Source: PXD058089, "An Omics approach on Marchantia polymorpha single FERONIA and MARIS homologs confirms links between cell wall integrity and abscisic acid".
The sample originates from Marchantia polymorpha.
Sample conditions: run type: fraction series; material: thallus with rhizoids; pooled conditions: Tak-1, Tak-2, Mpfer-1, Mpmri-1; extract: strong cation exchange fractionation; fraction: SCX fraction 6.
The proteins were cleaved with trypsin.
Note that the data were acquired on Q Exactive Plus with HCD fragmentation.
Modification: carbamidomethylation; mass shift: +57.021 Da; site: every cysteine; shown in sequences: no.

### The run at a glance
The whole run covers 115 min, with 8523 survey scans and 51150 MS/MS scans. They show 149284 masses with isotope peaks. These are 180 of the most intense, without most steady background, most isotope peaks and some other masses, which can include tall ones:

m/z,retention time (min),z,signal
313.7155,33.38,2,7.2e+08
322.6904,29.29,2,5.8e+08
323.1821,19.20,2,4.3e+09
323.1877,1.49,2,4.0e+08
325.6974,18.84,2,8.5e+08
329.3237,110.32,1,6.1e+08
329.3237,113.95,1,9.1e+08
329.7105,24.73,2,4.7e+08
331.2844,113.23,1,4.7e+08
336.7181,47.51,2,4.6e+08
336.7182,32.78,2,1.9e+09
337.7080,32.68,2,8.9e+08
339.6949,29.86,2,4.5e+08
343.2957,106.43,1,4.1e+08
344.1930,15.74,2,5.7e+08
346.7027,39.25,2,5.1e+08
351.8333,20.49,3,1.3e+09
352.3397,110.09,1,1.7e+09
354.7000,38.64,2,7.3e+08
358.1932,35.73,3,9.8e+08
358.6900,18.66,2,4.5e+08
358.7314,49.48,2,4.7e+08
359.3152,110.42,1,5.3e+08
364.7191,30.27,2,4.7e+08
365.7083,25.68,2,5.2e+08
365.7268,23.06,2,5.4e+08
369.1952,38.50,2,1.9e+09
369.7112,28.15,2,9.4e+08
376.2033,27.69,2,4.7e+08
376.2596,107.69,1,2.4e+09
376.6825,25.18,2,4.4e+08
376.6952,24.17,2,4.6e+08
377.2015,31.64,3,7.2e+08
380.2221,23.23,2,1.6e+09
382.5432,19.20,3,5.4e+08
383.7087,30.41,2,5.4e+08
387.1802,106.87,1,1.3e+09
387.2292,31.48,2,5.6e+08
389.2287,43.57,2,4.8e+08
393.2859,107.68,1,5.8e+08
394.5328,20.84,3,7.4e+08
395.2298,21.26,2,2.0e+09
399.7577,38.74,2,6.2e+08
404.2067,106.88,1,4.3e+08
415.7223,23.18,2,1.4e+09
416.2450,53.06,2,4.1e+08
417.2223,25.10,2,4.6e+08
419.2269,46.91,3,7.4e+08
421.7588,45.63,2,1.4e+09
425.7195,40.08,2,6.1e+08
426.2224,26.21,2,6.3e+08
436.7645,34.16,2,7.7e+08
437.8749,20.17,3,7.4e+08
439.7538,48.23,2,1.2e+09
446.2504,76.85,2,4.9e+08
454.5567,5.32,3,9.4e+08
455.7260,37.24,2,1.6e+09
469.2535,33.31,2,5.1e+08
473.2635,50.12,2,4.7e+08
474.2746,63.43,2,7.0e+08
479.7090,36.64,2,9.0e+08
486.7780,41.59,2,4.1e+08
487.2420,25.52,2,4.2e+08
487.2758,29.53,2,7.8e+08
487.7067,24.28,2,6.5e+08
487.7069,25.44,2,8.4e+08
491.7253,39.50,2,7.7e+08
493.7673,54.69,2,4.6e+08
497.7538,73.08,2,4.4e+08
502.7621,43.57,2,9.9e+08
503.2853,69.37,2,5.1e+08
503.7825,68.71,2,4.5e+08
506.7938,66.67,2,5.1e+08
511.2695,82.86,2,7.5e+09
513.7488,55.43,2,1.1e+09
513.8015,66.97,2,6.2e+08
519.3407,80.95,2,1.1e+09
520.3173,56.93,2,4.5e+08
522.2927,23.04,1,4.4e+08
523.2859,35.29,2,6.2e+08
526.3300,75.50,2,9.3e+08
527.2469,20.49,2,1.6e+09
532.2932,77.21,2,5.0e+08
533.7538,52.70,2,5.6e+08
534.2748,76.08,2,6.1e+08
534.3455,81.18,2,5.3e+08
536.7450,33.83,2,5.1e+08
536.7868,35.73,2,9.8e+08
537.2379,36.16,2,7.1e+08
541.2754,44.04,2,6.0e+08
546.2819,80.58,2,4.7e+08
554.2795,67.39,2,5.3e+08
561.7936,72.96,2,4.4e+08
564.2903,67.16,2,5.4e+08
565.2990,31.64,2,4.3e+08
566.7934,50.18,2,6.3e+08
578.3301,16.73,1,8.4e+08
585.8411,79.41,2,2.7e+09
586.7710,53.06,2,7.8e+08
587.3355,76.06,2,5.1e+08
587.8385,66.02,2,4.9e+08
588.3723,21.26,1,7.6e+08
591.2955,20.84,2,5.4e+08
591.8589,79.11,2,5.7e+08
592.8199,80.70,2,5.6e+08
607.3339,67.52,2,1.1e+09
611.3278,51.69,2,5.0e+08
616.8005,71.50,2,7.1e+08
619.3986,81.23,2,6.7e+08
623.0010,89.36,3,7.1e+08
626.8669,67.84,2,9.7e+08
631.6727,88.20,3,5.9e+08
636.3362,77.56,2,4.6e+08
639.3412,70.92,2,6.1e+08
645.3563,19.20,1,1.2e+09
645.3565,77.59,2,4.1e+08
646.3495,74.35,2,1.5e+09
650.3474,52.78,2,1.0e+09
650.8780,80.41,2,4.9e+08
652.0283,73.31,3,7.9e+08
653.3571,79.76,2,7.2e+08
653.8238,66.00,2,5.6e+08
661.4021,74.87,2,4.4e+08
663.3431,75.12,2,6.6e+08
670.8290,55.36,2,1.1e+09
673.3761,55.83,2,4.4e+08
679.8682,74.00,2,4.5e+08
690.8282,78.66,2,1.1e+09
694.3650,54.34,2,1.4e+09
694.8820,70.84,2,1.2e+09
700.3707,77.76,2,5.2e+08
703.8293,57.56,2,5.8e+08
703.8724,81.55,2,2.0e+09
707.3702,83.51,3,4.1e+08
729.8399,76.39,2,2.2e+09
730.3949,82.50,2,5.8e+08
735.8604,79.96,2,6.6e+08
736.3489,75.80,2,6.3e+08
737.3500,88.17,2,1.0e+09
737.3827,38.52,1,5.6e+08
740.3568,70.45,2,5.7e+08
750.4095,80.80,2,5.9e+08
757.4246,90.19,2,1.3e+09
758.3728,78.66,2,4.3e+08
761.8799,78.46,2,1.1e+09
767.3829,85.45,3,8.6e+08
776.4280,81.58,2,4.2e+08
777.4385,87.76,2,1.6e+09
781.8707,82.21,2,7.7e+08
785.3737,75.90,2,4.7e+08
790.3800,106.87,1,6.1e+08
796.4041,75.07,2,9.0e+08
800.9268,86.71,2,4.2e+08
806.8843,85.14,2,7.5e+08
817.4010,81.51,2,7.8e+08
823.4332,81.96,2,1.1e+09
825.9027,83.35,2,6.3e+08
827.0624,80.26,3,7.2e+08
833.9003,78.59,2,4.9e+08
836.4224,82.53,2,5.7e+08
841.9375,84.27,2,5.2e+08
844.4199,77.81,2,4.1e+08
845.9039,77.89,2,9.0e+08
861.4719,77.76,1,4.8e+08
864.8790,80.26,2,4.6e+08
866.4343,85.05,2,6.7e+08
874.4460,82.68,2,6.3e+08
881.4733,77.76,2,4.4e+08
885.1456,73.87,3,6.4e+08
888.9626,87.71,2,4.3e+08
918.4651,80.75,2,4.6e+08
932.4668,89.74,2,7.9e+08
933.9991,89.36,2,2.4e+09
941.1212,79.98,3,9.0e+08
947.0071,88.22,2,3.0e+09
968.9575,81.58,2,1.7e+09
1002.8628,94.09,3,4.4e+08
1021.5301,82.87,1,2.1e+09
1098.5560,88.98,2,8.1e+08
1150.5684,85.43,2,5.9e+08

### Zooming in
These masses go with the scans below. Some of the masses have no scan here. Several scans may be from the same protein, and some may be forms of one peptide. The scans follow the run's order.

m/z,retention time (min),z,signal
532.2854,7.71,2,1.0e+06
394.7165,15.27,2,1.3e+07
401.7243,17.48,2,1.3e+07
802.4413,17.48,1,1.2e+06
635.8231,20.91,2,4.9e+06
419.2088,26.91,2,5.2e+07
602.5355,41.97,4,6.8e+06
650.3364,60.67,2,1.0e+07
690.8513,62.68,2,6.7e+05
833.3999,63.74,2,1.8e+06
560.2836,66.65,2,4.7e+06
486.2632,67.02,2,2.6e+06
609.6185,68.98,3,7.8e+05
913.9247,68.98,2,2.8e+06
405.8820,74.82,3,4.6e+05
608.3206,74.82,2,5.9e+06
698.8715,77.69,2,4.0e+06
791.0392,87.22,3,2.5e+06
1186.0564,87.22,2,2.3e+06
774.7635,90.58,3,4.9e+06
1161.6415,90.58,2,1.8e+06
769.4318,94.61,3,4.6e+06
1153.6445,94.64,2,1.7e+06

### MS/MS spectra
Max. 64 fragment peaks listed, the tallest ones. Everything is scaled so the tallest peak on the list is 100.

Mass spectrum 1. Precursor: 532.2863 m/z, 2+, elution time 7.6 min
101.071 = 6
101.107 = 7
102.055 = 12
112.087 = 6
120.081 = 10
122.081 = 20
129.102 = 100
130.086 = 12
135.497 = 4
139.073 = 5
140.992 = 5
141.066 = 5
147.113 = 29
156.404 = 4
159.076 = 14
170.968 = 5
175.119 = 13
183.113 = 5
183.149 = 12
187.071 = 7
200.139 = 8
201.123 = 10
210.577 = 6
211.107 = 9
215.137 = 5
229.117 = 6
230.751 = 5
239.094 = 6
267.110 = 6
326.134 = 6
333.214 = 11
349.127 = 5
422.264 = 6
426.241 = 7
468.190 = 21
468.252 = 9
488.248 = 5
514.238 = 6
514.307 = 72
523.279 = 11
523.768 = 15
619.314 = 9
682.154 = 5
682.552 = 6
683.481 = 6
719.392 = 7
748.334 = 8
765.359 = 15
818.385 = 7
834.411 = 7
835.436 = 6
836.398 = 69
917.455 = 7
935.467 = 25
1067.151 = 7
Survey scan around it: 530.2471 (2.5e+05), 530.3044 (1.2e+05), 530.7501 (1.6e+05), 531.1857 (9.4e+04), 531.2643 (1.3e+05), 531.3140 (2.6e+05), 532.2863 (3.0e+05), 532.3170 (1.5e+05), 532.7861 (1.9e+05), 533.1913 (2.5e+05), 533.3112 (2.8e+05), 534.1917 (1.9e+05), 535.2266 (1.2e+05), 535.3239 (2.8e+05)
Ranked matches: {"KVATDTDSVK": "very likely, 95%"}
Fragment annotation: [(101.107, "a1"), (129.102, "y1-18"), (130.086, "y1-17"), (147.113, "y1"), (333.214, "y3"), (523.279, "p-18^2"), (523.768, "p-17^2"), (748.334, "y7-17"), (765.359, "y7"), (818.385, "b8"), (836.398, "y8"), (917.455, "b9"), (935.467, "y9")]

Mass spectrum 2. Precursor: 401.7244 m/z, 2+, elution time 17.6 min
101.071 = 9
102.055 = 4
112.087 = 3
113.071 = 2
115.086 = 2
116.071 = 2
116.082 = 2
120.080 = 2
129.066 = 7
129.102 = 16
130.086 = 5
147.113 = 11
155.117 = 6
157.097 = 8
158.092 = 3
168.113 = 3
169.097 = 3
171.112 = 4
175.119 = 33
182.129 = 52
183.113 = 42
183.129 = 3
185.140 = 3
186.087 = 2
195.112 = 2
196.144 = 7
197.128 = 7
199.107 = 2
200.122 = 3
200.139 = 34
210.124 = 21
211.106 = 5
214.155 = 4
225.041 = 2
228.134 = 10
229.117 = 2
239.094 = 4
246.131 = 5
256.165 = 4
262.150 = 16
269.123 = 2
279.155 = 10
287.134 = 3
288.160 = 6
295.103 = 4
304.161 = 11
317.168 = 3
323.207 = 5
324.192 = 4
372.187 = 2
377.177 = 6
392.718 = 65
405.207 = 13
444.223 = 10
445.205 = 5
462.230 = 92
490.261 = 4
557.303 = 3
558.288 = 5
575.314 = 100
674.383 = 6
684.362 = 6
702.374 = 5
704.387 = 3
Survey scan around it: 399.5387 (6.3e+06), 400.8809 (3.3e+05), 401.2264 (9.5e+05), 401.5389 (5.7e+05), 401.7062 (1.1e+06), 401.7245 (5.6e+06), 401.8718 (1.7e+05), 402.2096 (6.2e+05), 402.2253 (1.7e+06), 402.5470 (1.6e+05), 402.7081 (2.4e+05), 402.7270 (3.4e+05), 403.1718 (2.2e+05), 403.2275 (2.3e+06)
Ranked matches: {"QVLGTER": "near certain, 99%"}
Fragment annotation: [(101.071, "a1"), (102.055, "Imm-E"), (112.087, "Imm-R-17"), (158.092, "y1-17"), (171.112, "internal LG"), (175.119, "y1"), (200.139, "a2"), (210.124, "b2-18"), (211.106, "b2-17"), (228.134, "b2"), (279.155, "y5-18^2"), (287.134, "y2-17"), (288.160, "y5^2"), (304.161, "y2"), (323.207, "b3-18"), (324.192, "b3-17"), (392.718, "p-18^2"), (405.207, "y3"), (444.223, "y4-18"), (445.205, "y4-17"), (462.230, "y4"), (557.303, "y5-18"), (558.288, "y5-17"), (575.314, "y5"), (674.383, "y6")]

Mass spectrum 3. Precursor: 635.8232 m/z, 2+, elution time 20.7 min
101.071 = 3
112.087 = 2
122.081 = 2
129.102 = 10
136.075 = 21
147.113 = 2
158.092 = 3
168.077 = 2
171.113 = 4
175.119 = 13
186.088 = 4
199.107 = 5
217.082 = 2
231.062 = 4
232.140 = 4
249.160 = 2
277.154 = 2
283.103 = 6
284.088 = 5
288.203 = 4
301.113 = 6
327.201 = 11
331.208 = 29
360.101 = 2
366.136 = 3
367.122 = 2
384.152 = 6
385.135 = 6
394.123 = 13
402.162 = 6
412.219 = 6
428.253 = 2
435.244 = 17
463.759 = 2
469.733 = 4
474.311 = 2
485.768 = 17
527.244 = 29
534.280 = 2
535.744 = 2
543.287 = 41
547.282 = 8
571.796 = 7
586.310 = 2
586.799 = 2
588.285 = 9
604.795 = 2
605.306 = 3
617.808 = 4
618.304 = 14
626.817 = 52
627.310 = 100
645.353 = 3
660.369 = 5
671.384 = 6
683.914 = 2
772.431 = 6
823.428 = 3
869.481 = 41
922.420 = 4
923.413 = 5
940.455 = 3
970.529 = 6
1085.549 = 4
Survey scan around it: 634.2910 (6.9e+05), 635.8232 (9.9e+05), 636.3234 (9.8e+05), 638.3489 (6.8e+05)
Ranked matches: {"QGDTPTKPDVGR": "near certain, 99%"}
Fragment annotation: [(101.071, "a1"), (112.087, "Imm-R-17"), (158.092, "a2"), (168.077, "b2-18"), (171.113, "internal TP-28"), (175.119, "y1"), (186.088, "b2"), (199.107, "internal TP"), (217.082, "internal DT"), (232.140, "y2"), (283.103, "b3-18"), (284.088, "b3-17"), (301.113, "b3"), (327.201, "internal PTK"), (331.208, "y3"), (384.152, "b4-18"), (385.135, "b4-17"), (402.162, "b4"), (428.253, "internal TPTK"), (435.244, "y8^2"), (485.768, "y9^2"), (534.280, "y10-18^2"), (543.287, "y5"), (571.796, "y11^2"), (626.817, "p-18^2"), (627.310, "p-17^2"), (671.384, "y6"), (772.431, "y7"), (869.481, "y8"), (922.420, "b9-18"), (923.413, "b9-17"), (970.529, "y9"), (1085.549, "y10")]

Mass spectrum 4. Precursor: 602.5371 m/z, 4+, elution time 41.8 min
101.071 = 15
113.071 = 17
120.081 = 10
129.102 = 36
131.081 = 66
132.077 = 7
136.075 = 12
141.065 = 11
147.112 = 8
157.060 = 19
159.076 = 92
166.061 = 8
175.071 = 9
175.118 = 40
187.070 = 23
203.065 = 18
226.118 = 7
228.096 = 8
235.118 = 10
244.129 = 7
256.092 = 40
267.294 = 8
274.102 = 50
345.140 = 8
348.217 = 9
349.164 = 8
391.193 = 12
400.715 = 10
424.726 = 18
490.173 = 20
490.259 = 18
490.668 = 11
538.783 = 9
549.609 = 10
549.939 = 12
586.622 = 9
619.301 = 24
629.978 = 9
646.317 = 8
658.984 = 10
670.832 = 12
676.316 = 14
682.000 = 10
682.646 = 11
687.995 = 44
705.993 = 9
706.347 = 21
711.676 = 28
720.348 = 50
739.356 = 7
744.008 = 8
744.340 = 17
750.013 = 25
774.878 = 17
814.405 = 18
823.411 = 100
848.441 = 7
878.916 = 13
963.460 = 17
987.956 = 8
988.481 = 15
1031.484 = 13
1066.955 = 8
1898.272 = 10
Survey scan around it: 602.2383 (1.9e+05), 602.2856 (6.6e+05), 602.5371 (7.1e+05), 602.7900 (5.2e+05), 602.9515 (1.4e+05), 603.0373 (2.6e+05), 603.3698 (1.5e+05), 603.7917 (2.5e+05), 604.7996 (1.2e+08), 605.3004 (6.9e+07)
Ranked matches: no peptide assigned

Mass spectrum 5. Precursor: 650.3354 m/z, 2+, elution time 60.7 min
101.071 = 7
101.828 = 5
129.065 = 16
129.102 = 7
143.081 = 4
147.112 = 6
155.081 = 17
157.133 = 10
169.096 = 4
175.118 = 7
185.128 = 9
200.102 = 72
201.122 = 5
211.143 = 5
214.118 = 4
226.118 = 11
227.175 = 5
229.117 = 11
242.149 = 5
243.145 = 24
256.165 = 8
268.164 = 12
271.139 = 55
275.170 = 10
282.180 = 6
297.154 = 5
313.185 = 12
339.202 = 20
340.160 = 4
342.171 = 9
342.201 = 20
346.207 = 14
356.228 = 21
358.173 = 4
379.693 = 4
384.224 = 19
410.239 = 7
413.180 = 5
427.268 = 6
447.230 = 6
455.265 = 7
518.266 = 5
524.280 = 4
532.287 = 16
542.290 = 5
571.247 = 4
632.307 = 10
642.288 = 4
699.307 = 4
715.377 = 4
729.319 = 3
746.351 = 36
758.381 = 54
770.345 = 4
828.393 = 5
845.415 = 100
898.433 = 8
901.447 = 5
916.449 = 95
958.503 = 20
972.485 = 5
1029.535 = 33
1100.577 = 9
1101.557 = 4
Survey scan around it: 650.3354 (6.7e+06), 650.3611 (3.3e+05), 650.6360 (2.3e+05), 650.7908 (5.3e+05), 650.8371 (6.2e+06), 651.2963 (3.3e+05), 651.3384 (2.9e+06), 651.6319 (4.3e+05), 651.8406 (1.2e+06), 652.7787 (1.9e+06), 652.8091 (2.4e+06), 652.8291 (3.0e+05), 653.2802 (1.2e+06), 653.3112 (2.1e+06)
Ranked matches: {"GAAALASPEWAGAK": "near certain, 99%"}
Fragment annotation: [(101.071, "a2"), (129.065, "b2"), (129.102, "y1-18"), (143.081, "internal AA"), (147.112, "y1"), (157.133, "internal AL-28"), (185.128, "internal AL"), (200.102, "b3"), (201.122, "y2-17"), (214.118, "internal AAA"), (243.145, "a4"), (256.165, "internal AAL"), (271.139, "b4"), (275.170, "y3"), (346.207, "y4"), (356.228, "a5"), (379.693, "y7^2"), (384.224, "b5"), (413.180, "internal PEW"), (427.268, "a6"), (455.265, "b6"), (524.280, "b7-18"), (532.287, "y5"), (542.290, "b7"), (758.381, "y7"), (828.393, "y8-17"), (845.415, "y8"), (898.433, "y9-18"), (916.449, "y9"), (1029.535, "y10"), (1100.577, "y11")]
Probable co-eluting peptide: LDILVNNAGTNR, charge 2, m/z 650.36; its peaks: y1 175.118, b2 229.117, b3 342.201, y4 447.230, y5 518.266, y6 632.307, y7 746.351, y9 958.503

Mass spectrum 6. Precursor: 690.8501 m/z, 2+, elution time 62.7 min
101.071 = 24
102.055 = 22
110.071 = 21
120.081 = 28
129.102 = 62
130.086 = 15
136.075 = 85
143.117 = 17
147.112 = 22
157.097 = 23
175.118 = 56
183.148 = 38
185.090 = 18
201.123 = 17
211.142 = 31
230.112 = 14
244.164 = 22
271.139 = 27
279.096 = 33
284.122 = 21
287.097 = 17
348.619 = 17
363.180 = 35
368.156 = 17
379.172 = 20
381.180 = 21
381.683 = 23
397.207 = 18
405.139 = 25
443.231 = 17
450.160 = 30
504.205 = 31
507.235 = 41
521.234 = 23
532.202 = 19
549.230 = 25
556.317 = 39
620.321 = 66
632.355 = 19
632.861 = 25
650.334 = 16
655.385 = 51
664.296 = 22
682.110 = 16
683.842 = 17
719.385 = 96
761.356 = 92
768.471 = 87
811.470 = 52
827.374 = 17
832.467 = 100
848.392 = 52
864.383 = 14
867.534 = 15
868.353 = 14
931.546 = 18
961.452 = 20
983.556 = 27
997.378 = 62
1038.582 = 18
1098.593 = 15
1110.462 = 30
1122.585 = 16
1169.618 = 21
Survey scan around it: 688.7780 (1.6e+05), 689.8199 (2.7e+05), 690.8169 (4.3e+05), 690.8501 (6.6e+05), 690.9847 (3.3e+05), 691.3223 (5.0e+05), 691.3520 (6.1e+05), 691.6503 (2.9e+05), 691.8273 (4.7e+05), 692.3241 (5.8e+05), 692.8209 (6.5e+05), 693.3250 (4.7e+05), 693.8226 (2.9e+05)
Ranked matches: {"YDGNVLVIQGM(ox)R": "near certain, 99%"}
Fragment annotation: [(101.071, "Imm-Q"), (136.075, "Imm-Y"), (175.118, "y1"), (271.139, "internal GNV"), (279.096, "b2"), (287.097, "internal DGN"), (379.172, "y3"), (450.160, "b4"), (507.235, "y4"), (521.234, "a5"), (532.202, "b5-17"), (549.230, "b5"), (556.317, "y5-64"), (620.321, "y5"), (655.385, "y6-64"), (719.385, "y6"), (768.471, "y7-64"), (832.467, "y7"), (867.534, "y8-64"), (931.546, "y8")]
Probable co-eluting peptide: GPSESHSDAEILSPSVDGMR, charge 3, m/z 690.98; its peaks: y3 363.180, y7 761.356, y8 848.392, b10 997.378, b11 1110.462

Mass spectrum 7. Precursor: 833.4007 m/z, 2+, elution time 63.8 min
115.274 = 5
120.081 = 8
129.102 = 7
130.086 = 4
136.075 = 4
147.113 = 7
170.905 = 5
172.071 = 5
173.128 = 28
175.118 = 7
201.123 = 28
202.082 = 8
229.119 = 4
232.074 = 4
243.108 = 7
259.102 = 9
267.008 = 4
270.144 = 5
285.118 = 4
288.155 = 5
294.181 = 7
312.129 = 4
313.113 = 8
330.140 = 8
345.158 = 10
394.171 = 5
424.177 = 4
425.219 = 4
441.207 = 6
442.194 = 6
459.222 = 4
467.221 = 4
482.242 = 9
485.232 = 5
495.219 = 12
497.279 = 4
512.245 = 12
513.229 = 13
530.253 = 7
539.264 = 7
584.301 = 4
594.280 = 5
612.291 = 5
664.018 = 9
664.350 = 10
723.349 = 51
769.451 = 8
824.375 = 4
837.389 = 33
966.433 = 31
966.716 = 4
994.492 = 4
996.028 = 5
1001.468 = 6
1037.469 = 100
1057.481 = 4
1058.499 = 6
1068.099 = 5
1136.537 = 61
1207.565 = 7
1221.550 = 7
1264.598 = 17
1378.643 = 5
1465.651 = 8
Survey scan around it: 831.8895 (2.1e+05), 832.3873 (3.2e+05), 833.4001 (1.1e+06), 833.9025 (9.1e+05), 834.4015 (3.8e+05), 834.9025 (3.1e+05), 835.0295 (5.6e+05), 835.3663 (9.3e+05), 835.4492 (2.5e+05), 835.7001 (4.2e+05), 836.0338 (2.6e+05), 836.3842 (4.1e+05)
Ranked matches: {"SLSNGAVAENPSGGMFK": "near certain, 99%"}
Fragment annotation: [(120.081, "Imm-F"), (129.102, "y1-18"), (130.086, "y1-17"), (147.113, "y1"), (172.071, "internal NG"), (173.128, "a2"), (201.123, "b2"), (202.082, "internal SN"), (243.108, "internal NGA"), (259.102, "internal SNG"), (270.144, "b3-18"), (288.155, "b3"), (294.181, "y2"), (330.140, "internal SNGA"), (425.219, "y3"), (441.207, "b5-18"), (442.194, "b5-17"), (459.222, "b5"), (482.242, "y4"), (512.245, "b6-18"), (513.229, "b6-17"), (530.253, "b6"), (539.264, "y5"), (612.291, "b7-17"), (723.349, "y7"), (837.389, "y8"), (966.433, "y9"), (1037.469, "y10"), (1136.537, "y11"), (1207.565, "y12"), (1264.598, "y13"), (1378.643, "y14")]

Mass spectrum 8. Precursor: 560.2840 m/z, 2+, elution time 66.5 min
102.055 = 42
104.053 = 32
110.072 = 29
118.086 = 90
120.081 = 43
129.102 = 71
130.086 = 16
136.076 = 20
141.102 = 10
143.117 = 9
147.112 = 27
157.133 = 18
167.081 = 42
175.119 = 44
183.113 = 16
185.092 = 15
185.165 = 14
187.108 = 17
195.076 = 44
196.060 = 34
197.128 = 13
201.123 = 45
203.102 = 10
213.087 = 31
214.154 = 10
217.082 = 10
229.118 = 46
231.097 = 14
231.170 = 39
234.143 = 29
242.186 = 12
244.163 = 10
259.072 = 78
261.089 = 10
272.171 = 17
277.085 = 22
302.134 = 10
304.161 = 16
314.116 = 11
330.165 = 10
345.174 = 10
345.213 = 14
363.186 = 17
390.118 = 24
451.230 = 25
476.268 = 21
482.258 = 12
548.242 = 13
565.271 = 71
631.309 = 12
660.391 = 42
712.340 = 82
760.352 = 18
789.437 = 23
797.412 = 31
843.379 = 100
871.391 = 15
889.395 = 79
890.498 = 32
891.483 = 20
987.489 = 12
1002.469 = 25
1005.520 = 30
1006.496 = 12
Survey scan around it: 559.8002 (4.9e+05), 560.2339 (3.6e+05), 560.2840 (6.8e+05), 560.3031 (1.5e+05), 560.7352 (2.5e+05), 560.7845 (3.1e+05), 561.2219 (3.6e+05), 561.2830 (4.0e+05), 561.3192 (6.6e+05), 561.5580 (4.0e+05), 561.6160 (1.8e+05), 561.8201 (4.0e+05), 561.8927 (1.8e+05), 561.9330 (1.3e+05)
Ranked matches: {"LKEEMEELV": "near certain, 99%"}
Fragment annotation: [(102.055, "Imm-E"), (104.053, "Imm-M"), (118.086, "y1"), (231.170, "y2"), (242.186, "b2"), (482.258, "b4-18"), (631.309, "b5"), (760.352, "b6"), (871.391, "b7-18"), (889.395, "b7")]
Probable co-eluting peptide: LDTEALLESK, charge 2, m/z 559.80; its peaks: y1 147.112, b2 229.118, y2 234.143, b3 330.165, y3 363.186, y4 476.268, y6 660.391, y7 789.437

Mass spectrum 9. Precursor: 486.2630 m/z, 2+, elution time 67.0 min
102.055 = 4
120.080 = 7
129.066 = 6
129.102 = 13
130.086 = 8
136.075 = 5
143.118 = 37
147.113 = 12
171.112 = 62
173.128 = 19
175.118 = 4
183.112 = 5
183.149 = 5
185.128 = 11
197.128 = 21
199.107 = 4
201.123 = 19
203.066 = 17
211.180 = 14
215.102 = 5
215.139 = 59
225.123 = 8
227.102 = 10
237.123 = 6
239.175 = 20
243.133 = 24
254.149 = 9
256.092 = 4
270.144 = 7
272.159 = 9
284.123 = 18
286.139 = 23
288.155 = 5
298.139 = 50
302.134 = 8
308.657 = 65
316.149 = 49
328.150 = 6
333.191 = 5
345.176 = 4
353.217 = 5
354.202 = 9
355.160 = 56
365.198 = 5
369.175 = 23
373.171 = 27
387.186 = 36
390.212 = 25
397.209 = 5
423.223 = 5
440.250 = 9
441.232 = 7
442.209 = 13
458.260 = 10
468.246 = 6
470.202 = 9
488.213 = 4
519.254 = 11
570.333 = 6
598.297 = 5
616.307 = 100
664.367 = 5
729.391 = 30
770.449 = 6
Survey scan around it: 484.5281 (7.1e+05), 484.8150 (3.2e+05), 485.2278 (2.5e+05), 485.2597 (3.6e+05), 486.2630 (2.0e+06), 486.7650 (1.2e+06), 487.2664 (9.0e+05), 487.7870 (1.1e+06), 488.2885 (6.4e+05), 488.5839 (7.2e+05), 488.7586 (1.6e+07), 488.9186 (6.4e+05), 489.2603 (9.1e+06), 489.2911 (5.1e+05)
Ranked matches: {"EILPEGWK": "near certain, 98%"}
Fragment annotation: [(102.055, "a1"), (129.102, "y1-18"), (130.086, "y1-17"), (147.113, "y1"), (215.139, "a2"), (225.123, "b2-18"), (243.133, "b2"), (284.123, "internal PEG"), (308.657, "y5^2"), (333.191, "y2"), (365.198, "y6^2"), (390.212, "y3"), (397.209, "internal LPEG"), (470.202, "internal PEGW"), (519.254, "y4"), (598.297, "y5-18"), (616.307, "y5"), (729.391, "y6")]

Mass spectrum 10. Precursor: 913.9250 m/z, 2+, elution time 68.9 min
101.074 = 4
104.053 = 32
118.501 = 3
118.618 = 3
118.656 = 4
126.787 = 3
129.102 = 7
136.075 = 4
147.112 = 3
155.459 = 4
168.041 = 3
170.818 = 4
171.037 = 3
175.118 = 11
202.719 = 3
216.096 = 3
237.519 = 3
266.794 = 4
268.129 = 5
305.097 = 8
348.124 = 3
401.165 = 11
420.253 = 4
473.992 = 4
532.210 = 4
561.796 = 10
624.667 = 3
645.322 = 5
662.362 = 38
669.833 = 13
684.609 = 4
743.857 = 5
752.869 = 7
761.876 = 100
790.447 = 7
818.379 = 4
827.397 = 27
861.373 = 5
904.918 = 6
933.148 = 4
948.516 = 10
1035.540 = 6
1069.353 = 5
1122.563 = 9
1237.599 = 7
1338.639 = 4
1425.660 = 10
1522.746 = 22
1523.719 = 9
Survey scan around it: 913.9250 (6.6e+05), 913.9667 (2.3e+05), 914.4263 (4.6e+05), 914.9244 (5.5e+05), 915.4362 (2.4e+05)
Ranked matches: {"(ac)-MMPSTDSSSAKPYNLR": "near certain, 99%"}
Fragment annotation: [(104.053, "Imm-M"), (136.075, "Imm-Y"), (175.118, "y1"), (305.097, "b2"), (401.165, "internal PSTD"), (561.796, "y10^2"), (645.322, "y5-17"), (662.362, "y5"), (669.833, "y12^2"), (752.869, "y14-18^2"), (761.876, "y14^2"), (790.447, "y6"), (818.379, "y15-18^2"), (827.397, "y15^2"), (904.918, "p-18^2"), (948.516, "y8"), (1035.540, "y9"), (1122.563, "y10"), (1237.599, "y11"), (1338.639, "y12"), (1522.746, "y14")]

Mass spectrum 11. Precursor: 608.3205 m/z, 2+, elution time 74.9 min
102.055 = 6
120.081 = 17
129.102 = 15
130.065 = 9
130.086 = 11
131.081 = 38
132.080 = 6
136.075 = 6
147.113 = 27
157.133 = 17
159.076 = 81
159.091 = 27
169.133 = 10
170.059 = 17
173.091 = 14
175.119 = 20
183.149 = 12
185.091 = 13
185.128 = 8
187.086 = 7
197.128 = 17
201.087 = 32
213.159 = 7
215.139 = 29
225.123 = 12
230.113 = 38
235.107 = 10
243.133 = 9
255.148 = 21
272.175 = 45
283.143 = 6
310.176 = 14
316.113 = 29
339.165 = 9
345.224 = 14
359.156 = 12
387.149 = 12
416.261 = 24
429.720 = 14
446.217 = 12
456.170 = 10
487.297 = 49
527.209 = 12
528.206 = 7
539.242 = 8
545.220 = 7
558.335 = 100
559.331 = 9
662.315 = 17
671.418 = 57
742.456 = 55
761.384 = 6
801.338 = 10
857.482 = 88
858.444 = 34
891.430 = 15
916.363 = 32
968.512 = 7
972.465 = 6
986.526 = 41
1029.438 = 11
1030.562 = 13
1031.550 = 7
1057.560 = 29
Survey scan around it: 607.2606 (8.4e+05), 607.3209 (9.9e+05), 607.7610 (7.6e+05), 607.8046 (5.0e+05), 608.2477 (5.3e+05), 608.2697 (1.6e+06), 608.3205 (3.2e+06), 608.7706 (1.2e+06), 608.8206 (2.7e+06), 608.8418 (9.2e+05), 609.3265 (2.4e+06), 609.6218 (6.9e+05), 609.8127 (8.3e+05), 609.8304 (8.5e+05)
Ranked matches: {"SAAEDALAAAGIR": "near certain, 99%"}
Fragment annotation: [(102.055, "Imm-E"), (131.081, "a2"), (157.133, "internal AL-28"), (159.076, "b2"), (173.091, "internal AE-28"), (175.119, "y1"), (185.128, "internal AL"), (201.087, "internal AE"), (230.113, "b3"), (316.113, "internal AED"), (345.224, "y3"), (359.156, "b4"), (387.149, "internal AAED"), (416.261, "y4"), (456.170, "b5-18"), (487.297, "y5"), (527.209, "b6-18"), (545.220, "b6"), (558.335, "y6"), (671.418, "y7"), (742.456, "y8"), (857.482, "y9"), (968.512, "y10-18"), (986.526, "y10"), (1057.560, "y11")]

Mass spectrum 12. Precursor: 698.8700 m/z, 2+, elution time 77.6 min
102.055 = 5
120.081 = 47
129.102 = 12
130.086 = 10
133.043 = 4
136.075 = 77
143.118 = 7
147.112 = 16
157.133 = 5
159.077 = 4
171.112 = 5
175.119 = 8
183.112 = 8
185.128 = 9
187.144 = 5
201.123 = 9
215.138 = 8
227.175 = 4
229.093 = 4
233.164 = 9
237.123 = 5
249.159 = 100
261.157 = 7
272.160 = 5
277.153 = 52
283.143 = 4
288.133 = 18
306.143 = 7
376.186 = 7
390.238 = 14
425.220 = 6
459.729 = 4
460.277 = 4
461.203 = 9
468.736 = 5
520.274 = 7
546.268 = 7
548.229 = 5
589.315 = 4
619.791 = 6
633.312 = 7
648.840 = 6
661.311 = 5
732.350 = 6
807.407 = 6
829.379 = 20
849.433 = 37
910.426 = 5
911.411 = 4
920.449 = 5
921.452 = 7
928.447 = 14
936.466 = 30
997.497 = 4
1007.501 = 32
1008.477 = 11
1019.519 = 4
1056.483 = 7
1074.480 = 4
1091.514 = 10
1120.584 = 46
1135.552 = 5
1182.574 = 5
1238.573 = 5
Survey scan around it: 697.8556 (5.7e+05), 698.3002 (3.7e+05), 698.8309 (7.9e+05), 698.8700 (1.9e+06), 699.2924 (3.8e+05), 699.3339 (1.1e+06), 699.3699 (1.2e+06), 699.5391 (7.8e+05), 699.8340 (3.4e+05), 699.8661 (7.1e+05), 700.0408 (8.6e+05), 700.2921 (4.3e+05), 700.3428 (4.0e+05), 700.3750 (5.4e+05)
Ranked matches: {"YILASPYEAIEK": "near certain, 99%"}
Fragment annotation: [(102.055, "Imm-E"), (129.102, "y1-18"), (130.086, "y1-17"), (136.075, "Imm-Y"), (147.112, "y1"), (157.133, "internal LA-28"), (159.077, "internal AS"), (185.128, "internal LA"), (227.175, "internal IL"), (249.159, "a2"), (272.160, "internal LAS"), (277.153, "b2"), (390.238, "b3"), (425.220, "y7^2"), (459.729, "y8-18^2"), (460.277, "y4"), (461.203, "internal PYEA"), (468.736, "y8^2"), (589.315, "y5"), (849.433, "y7"), (936.466, "y8"), (1007.501, "y9"), (1120.584, "y10")]

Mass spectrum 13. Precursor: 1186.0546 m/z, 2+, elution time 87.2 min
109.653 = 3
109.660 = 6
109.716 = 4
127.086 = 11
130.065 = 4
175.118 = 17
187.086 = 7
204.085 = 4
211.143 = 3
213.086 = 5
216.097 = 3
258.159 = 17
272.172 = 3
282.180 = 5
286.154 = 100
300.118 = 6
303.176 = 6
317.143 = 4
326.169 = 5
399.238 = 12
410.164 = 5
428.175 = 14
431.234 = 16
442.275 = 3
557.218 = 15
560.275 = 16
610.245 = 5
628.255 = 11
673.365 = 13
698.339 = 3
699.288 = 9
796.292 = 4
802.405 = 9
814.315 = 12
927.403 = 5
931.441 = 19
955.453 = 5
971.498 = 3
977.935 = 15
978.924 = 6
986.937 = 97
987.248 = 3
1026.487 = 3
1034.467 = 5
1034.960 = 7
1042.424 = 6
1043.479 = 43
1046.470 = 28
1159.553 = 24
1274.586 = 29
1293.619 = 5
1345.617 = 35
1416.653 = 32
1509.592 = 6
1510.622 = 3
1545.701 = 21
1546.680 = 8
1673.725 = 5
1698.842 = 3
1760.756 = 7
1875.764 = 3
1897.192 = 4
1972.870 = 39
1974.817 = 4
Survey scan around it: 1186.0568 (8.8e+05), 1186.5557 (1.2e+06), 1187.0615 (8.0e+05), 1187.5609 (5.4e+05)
Ranked matches: {"VWLPDSQEAADLDEELEQQR": "near certain, 99%"}
Fragment annotation: [(175.118, "y1"), (211.143, "internal LP"), (213.086, "internal PD"), (216.097, "internal SQ"), (258.159, "a2"), (286.154, "b2"), (300.118, "internal PDS"), (303.176, "y2"), (326.169, "internal LPD"), (399.238, "b3"), (428.175, "internal PDSQ"), (431.234, "y3"), (557.218, "internal PDSQE"), (560.275, "y4"), (628.255, "internal PDSQEA"), (673.365, "y5"), (802.405, "y6"), (931.441, "y7"), (955.453, "b8"), (977.935, "y17-18^2"), (986.937, "y17^2"), (1026.487, "b9"), (1034.467, "y18-18^2"), (1034.960, "y18-17^2"), (1043.479, "y18^2"), (1046.470, "y8"), (1159.553, "y9"), (1274.586, "y10"), (1345.617, "y11"), (1416.653, "y12"), (1545.701, "y13"), (1972.870, "y17")]

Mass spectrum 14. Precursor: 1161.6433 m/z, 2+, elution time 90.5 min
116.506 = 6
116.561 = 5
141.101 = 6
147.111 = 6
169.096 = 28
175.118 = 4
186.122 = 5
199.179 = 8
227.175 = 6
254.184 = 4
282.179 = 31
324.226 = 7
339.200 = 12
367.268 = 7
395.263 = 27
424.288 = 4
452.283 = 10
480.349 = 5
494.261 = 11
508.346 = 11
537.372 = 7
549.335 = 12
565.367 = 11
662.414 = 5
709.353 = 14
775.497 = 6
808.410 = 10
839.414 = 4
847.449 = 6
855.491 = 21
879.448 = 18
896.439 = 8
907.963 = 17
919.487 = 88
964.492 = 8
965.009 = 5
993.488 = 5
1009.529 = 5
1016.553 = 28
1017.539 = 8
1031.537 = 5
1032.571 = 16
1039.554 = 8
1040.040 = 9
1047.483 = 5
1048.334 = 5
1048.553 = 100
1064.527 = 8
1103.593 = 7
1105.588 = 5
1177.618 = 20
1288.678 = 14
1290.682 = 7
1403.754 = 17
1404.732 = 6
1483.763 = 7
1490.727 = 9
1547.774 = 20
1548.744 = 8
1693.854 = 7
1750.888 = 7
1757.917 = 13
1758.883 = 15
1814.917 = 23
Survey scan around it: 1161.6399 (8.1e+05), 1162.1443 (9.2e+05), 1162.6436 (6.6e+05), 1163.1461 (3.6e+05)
Ranked matches: {"LLPALGPLGSDGQALPLSQSM(ox)LK": "near certain, 99%"}
Fragment annotation: [(141.101, "internal PA-28"), (147.111, "y1"), (169.096, "internal PA"), (199.179, "a2"), (227.175, "b2"), (282.179, "internal LPA"), (324.226, "b3"), (339.200, "internal PALG"), (367.268, "a4"), (395.263, "b4"), (480.349, "a5"), (494.261, "y4"), (508.346, "b5"), (537.372, "a6"), (549.335, "internal PALGPL"), (565.367, "b6"), (662.414, "b7"), (709.353, "y6"), (775.497, "b8"), (847.449, "y17-64^2"), (855.491, "y8-64"), (879.448, "y17^2"), (907.963, "y18^2"), (919.487, "y8"), (964.492, "y19^2"), (1016.553, "b11-18"), (1032.571, "y9"), (1039.554, "y21-18^2"), (1040.040, "y21-17^2"), (1048.553, "y21^2"), (1103.593, "y10"), (1288.678, "y12"), (1290.682, "b14"), (1403.754, "b15"), (1483.763, "y15-64"), (1490.727, "y14"), (1547.774, "y15"), (1757.917, "y17"), (1814.917, "y18")]

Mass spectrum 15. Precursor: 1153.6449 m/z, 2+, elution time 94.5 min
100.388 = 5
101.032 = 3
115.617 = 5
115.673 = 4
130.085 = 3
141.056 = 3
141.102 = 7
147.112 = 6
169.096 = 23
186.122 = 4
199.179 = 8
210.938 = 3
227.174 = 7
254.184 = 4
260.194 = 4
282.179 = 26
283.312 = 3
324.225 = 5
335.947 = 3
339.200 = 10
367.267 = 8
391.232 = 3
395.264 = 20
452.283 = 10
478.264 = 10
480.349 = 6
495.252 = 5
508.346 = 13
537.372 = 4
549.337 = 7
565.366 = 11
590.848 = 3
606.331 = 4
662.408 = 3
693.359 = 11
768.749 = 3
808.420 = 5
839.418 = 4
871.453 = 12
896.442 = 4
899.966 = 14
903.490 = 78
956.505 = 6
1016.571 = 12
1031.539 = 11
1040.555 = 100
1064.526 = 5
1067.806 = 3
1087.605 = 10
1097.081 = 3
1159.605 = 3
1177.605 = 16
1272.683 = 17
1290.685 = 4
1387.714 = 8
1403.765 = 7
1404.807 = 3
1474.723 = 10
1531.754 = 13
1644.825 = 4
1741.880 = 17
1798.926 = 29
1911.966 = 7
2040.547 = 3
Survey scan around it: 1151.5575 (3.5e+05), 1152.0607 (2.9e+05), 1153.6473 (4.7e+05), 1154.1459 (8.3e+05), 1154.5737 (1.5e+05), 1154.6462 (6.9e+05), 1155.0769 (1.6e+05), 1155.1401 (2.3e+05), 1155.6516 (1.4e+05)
Against scan 14, the neutral mass is about 16.00 Da lighter. The peaks in common include scan 14's b3, b4, b5, b6, b7, b14, b15 and y1. Shifted by that mass: scan 14's y4 to 478.264, y6 to 693.359, y8 to 903.490, y9 to 1016.571, y10 to 1087.605.
Ranked matches: {"LLPALGPLGSDGQALPLSQSMLK": "near certain, 99%"}
Fragment annotation: [(130.085, "y1-17"), (141.102, "internal PA-28"), (147.112, "y1"), (169.096, "internal PA"), (199.179, "a2"), (227.174, "b2"), (260.194, "y2"), (282.179, "internal LPA"), (324.225, "b3"), (339.200, "internal PALG"), (367.267, "a4"), (391.232, "y3"), (395.264, "b4"), (478.264, "y4"), (480.349, "a5"), (508.346, "b5"), (537.372, "a6"), (549.337, "internal PALGPL"), (565.366, "b6"), (606.331, "y5"), (662.408, "b7"), (693.359, "y6"), (871.453, "y17^2"), (899.966, "y18^2"), (903.490, "y8"), (956.505, "y19^2"), (1016.571, "y9"), (1031.539, "y21-18^2"), (1040.555, "y21^2"), (1087.605, "y10"), (1097.081, "y22^2"), (1272.683, "y12"), (1290.685, "b14"), (1387.714, "y13"), (1403.765, "b15"), (1474.723, "y14"), (1531.754, "y15"), (1644.825, "y16"), (1741.880, "y17"), (1798.926, "y18"), (1911.966, "y19")]

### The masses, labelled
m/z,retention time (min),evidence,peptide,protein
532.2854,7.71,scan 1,KVATDTDSVK,tRNA (guanine(37)-N1)-methyltransferase (A0A176WGY3)
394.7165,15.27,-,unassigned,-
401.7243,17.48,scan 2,QVLGTER,non-specific serine/threonine protein kinase (A0A176WSA1)
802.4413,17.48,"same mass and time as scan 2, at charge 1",QVLGTER,non-specific serine/threonine protein kinase (A0A176WSA1)
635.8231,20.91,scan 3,QGDTPTKPDVGR,non-specific serine/threonine protein kinase (A0A176WSA1)
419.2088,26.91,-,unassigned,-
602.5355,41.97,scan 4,unassigned,-
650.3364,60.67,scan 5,GAAALASPEWAGAK,non-specific serine/threonine protein kinase (A0A176WSA1)
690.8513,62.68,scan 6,YDGNVLVIQGM(ox)R,Photolyase/cryptochrome alpha/beta domain-containing protein (A0A176W3P9)
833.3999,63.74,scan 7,SLSNGAVAENPSGGMFK,Photolyase/cryptochrome alpha/beta domain-containing protein (A0A176W3P9)
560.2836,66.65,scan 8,LKEEMEELV,Photolyase/cryptochrome alpha/beta domain-containing protein (A0A176W3P9)
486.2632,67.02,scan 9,EILPEGWK,tRNA (guanine(37)-N1)-methyltransferase (A0A176WGY3)
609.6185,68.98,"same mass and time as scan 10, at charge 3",(ac)-MMPSTDSSSAKPYNLR,non-specific serine/threonine protein kinase (A0A176WSA1)
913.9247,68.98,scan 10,(ac)-MMPSTDSSSAKPYNLR,non-specific serine/threonine protein kinase (A0A176WSA1)
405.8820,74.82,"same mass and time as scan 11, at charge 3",SAAEDALAAAGIR,non-specific serine/threonine protein kinase (A0A176WSA1)
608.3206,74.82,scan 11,SAAEDALAAAGIR,non-specific serine/threonine protein kinase (A0A176WSA1)
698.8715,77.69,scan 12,YILASPYEAIEK,Photolyase/cryptochrome alpha/beta domain-containing protein (A0A176W3P9)
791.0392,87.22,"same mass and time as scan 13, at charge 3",VWLPDSQEAADLDEELEQQR,Photolyase/cryptochrome alpha/beta domain-containing protein (A0A176W3P9)
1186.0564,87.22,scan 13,VWLPDSQEAADLDEELEQQR,Photolyase/cryptochrome alpha/beta domain-containing protein (A0A176W3P9)
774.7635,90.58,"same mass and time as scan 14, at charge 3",LLPALGPLGSDGQALPLSQSM(ox)LK,non-specific serine/threonine protein kinase (A0A176WSA1)
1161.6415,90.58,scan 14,LLPALGPLGSDGQALPLSQSM(ox)LK,non-specific serine/threonine protein kinase (A0A176WSA1)
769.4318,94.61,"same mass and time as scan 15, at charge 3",LLPALGPLGSDGQALPLSQSMLK,non-specific serine/threonine protein kinase (A0A176WSA1)
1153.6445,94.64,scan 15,LLPALGPLGSDGQALPLSQSMLK,non-specific serine/threonine protein kinase (A0A176WSA1)

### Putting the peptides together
- Scans 1 and 9: 2 peptides of tRNA (guanine(37)-N1)-methyltransferase (AXG93_3242s1300, A0A176WGY3). These scans cover residues 279-286 and 458-467 of its 778 residues.
- Scans 2, 3, 5, 10, 11, 14 and 15: 6 peptides of non-specific serine/threonine protein kinase (AXG93_2587s1380, A0A176WSA1). These scans cover residues 1-16, 18-29, 52-64, 77-99, 104-110 and 168-181 of its 1115 residues.
- Scans 6, 7, 8, 12 and 13: 5 peptides of Photolyase/cryptochrome alpha/beta domain-containing protein (AXG93_473s1220, A0A176W3P9). These scans cover residues 243-259, 268-279, 613-624, 691-710 and 721-729 of its 729 residues.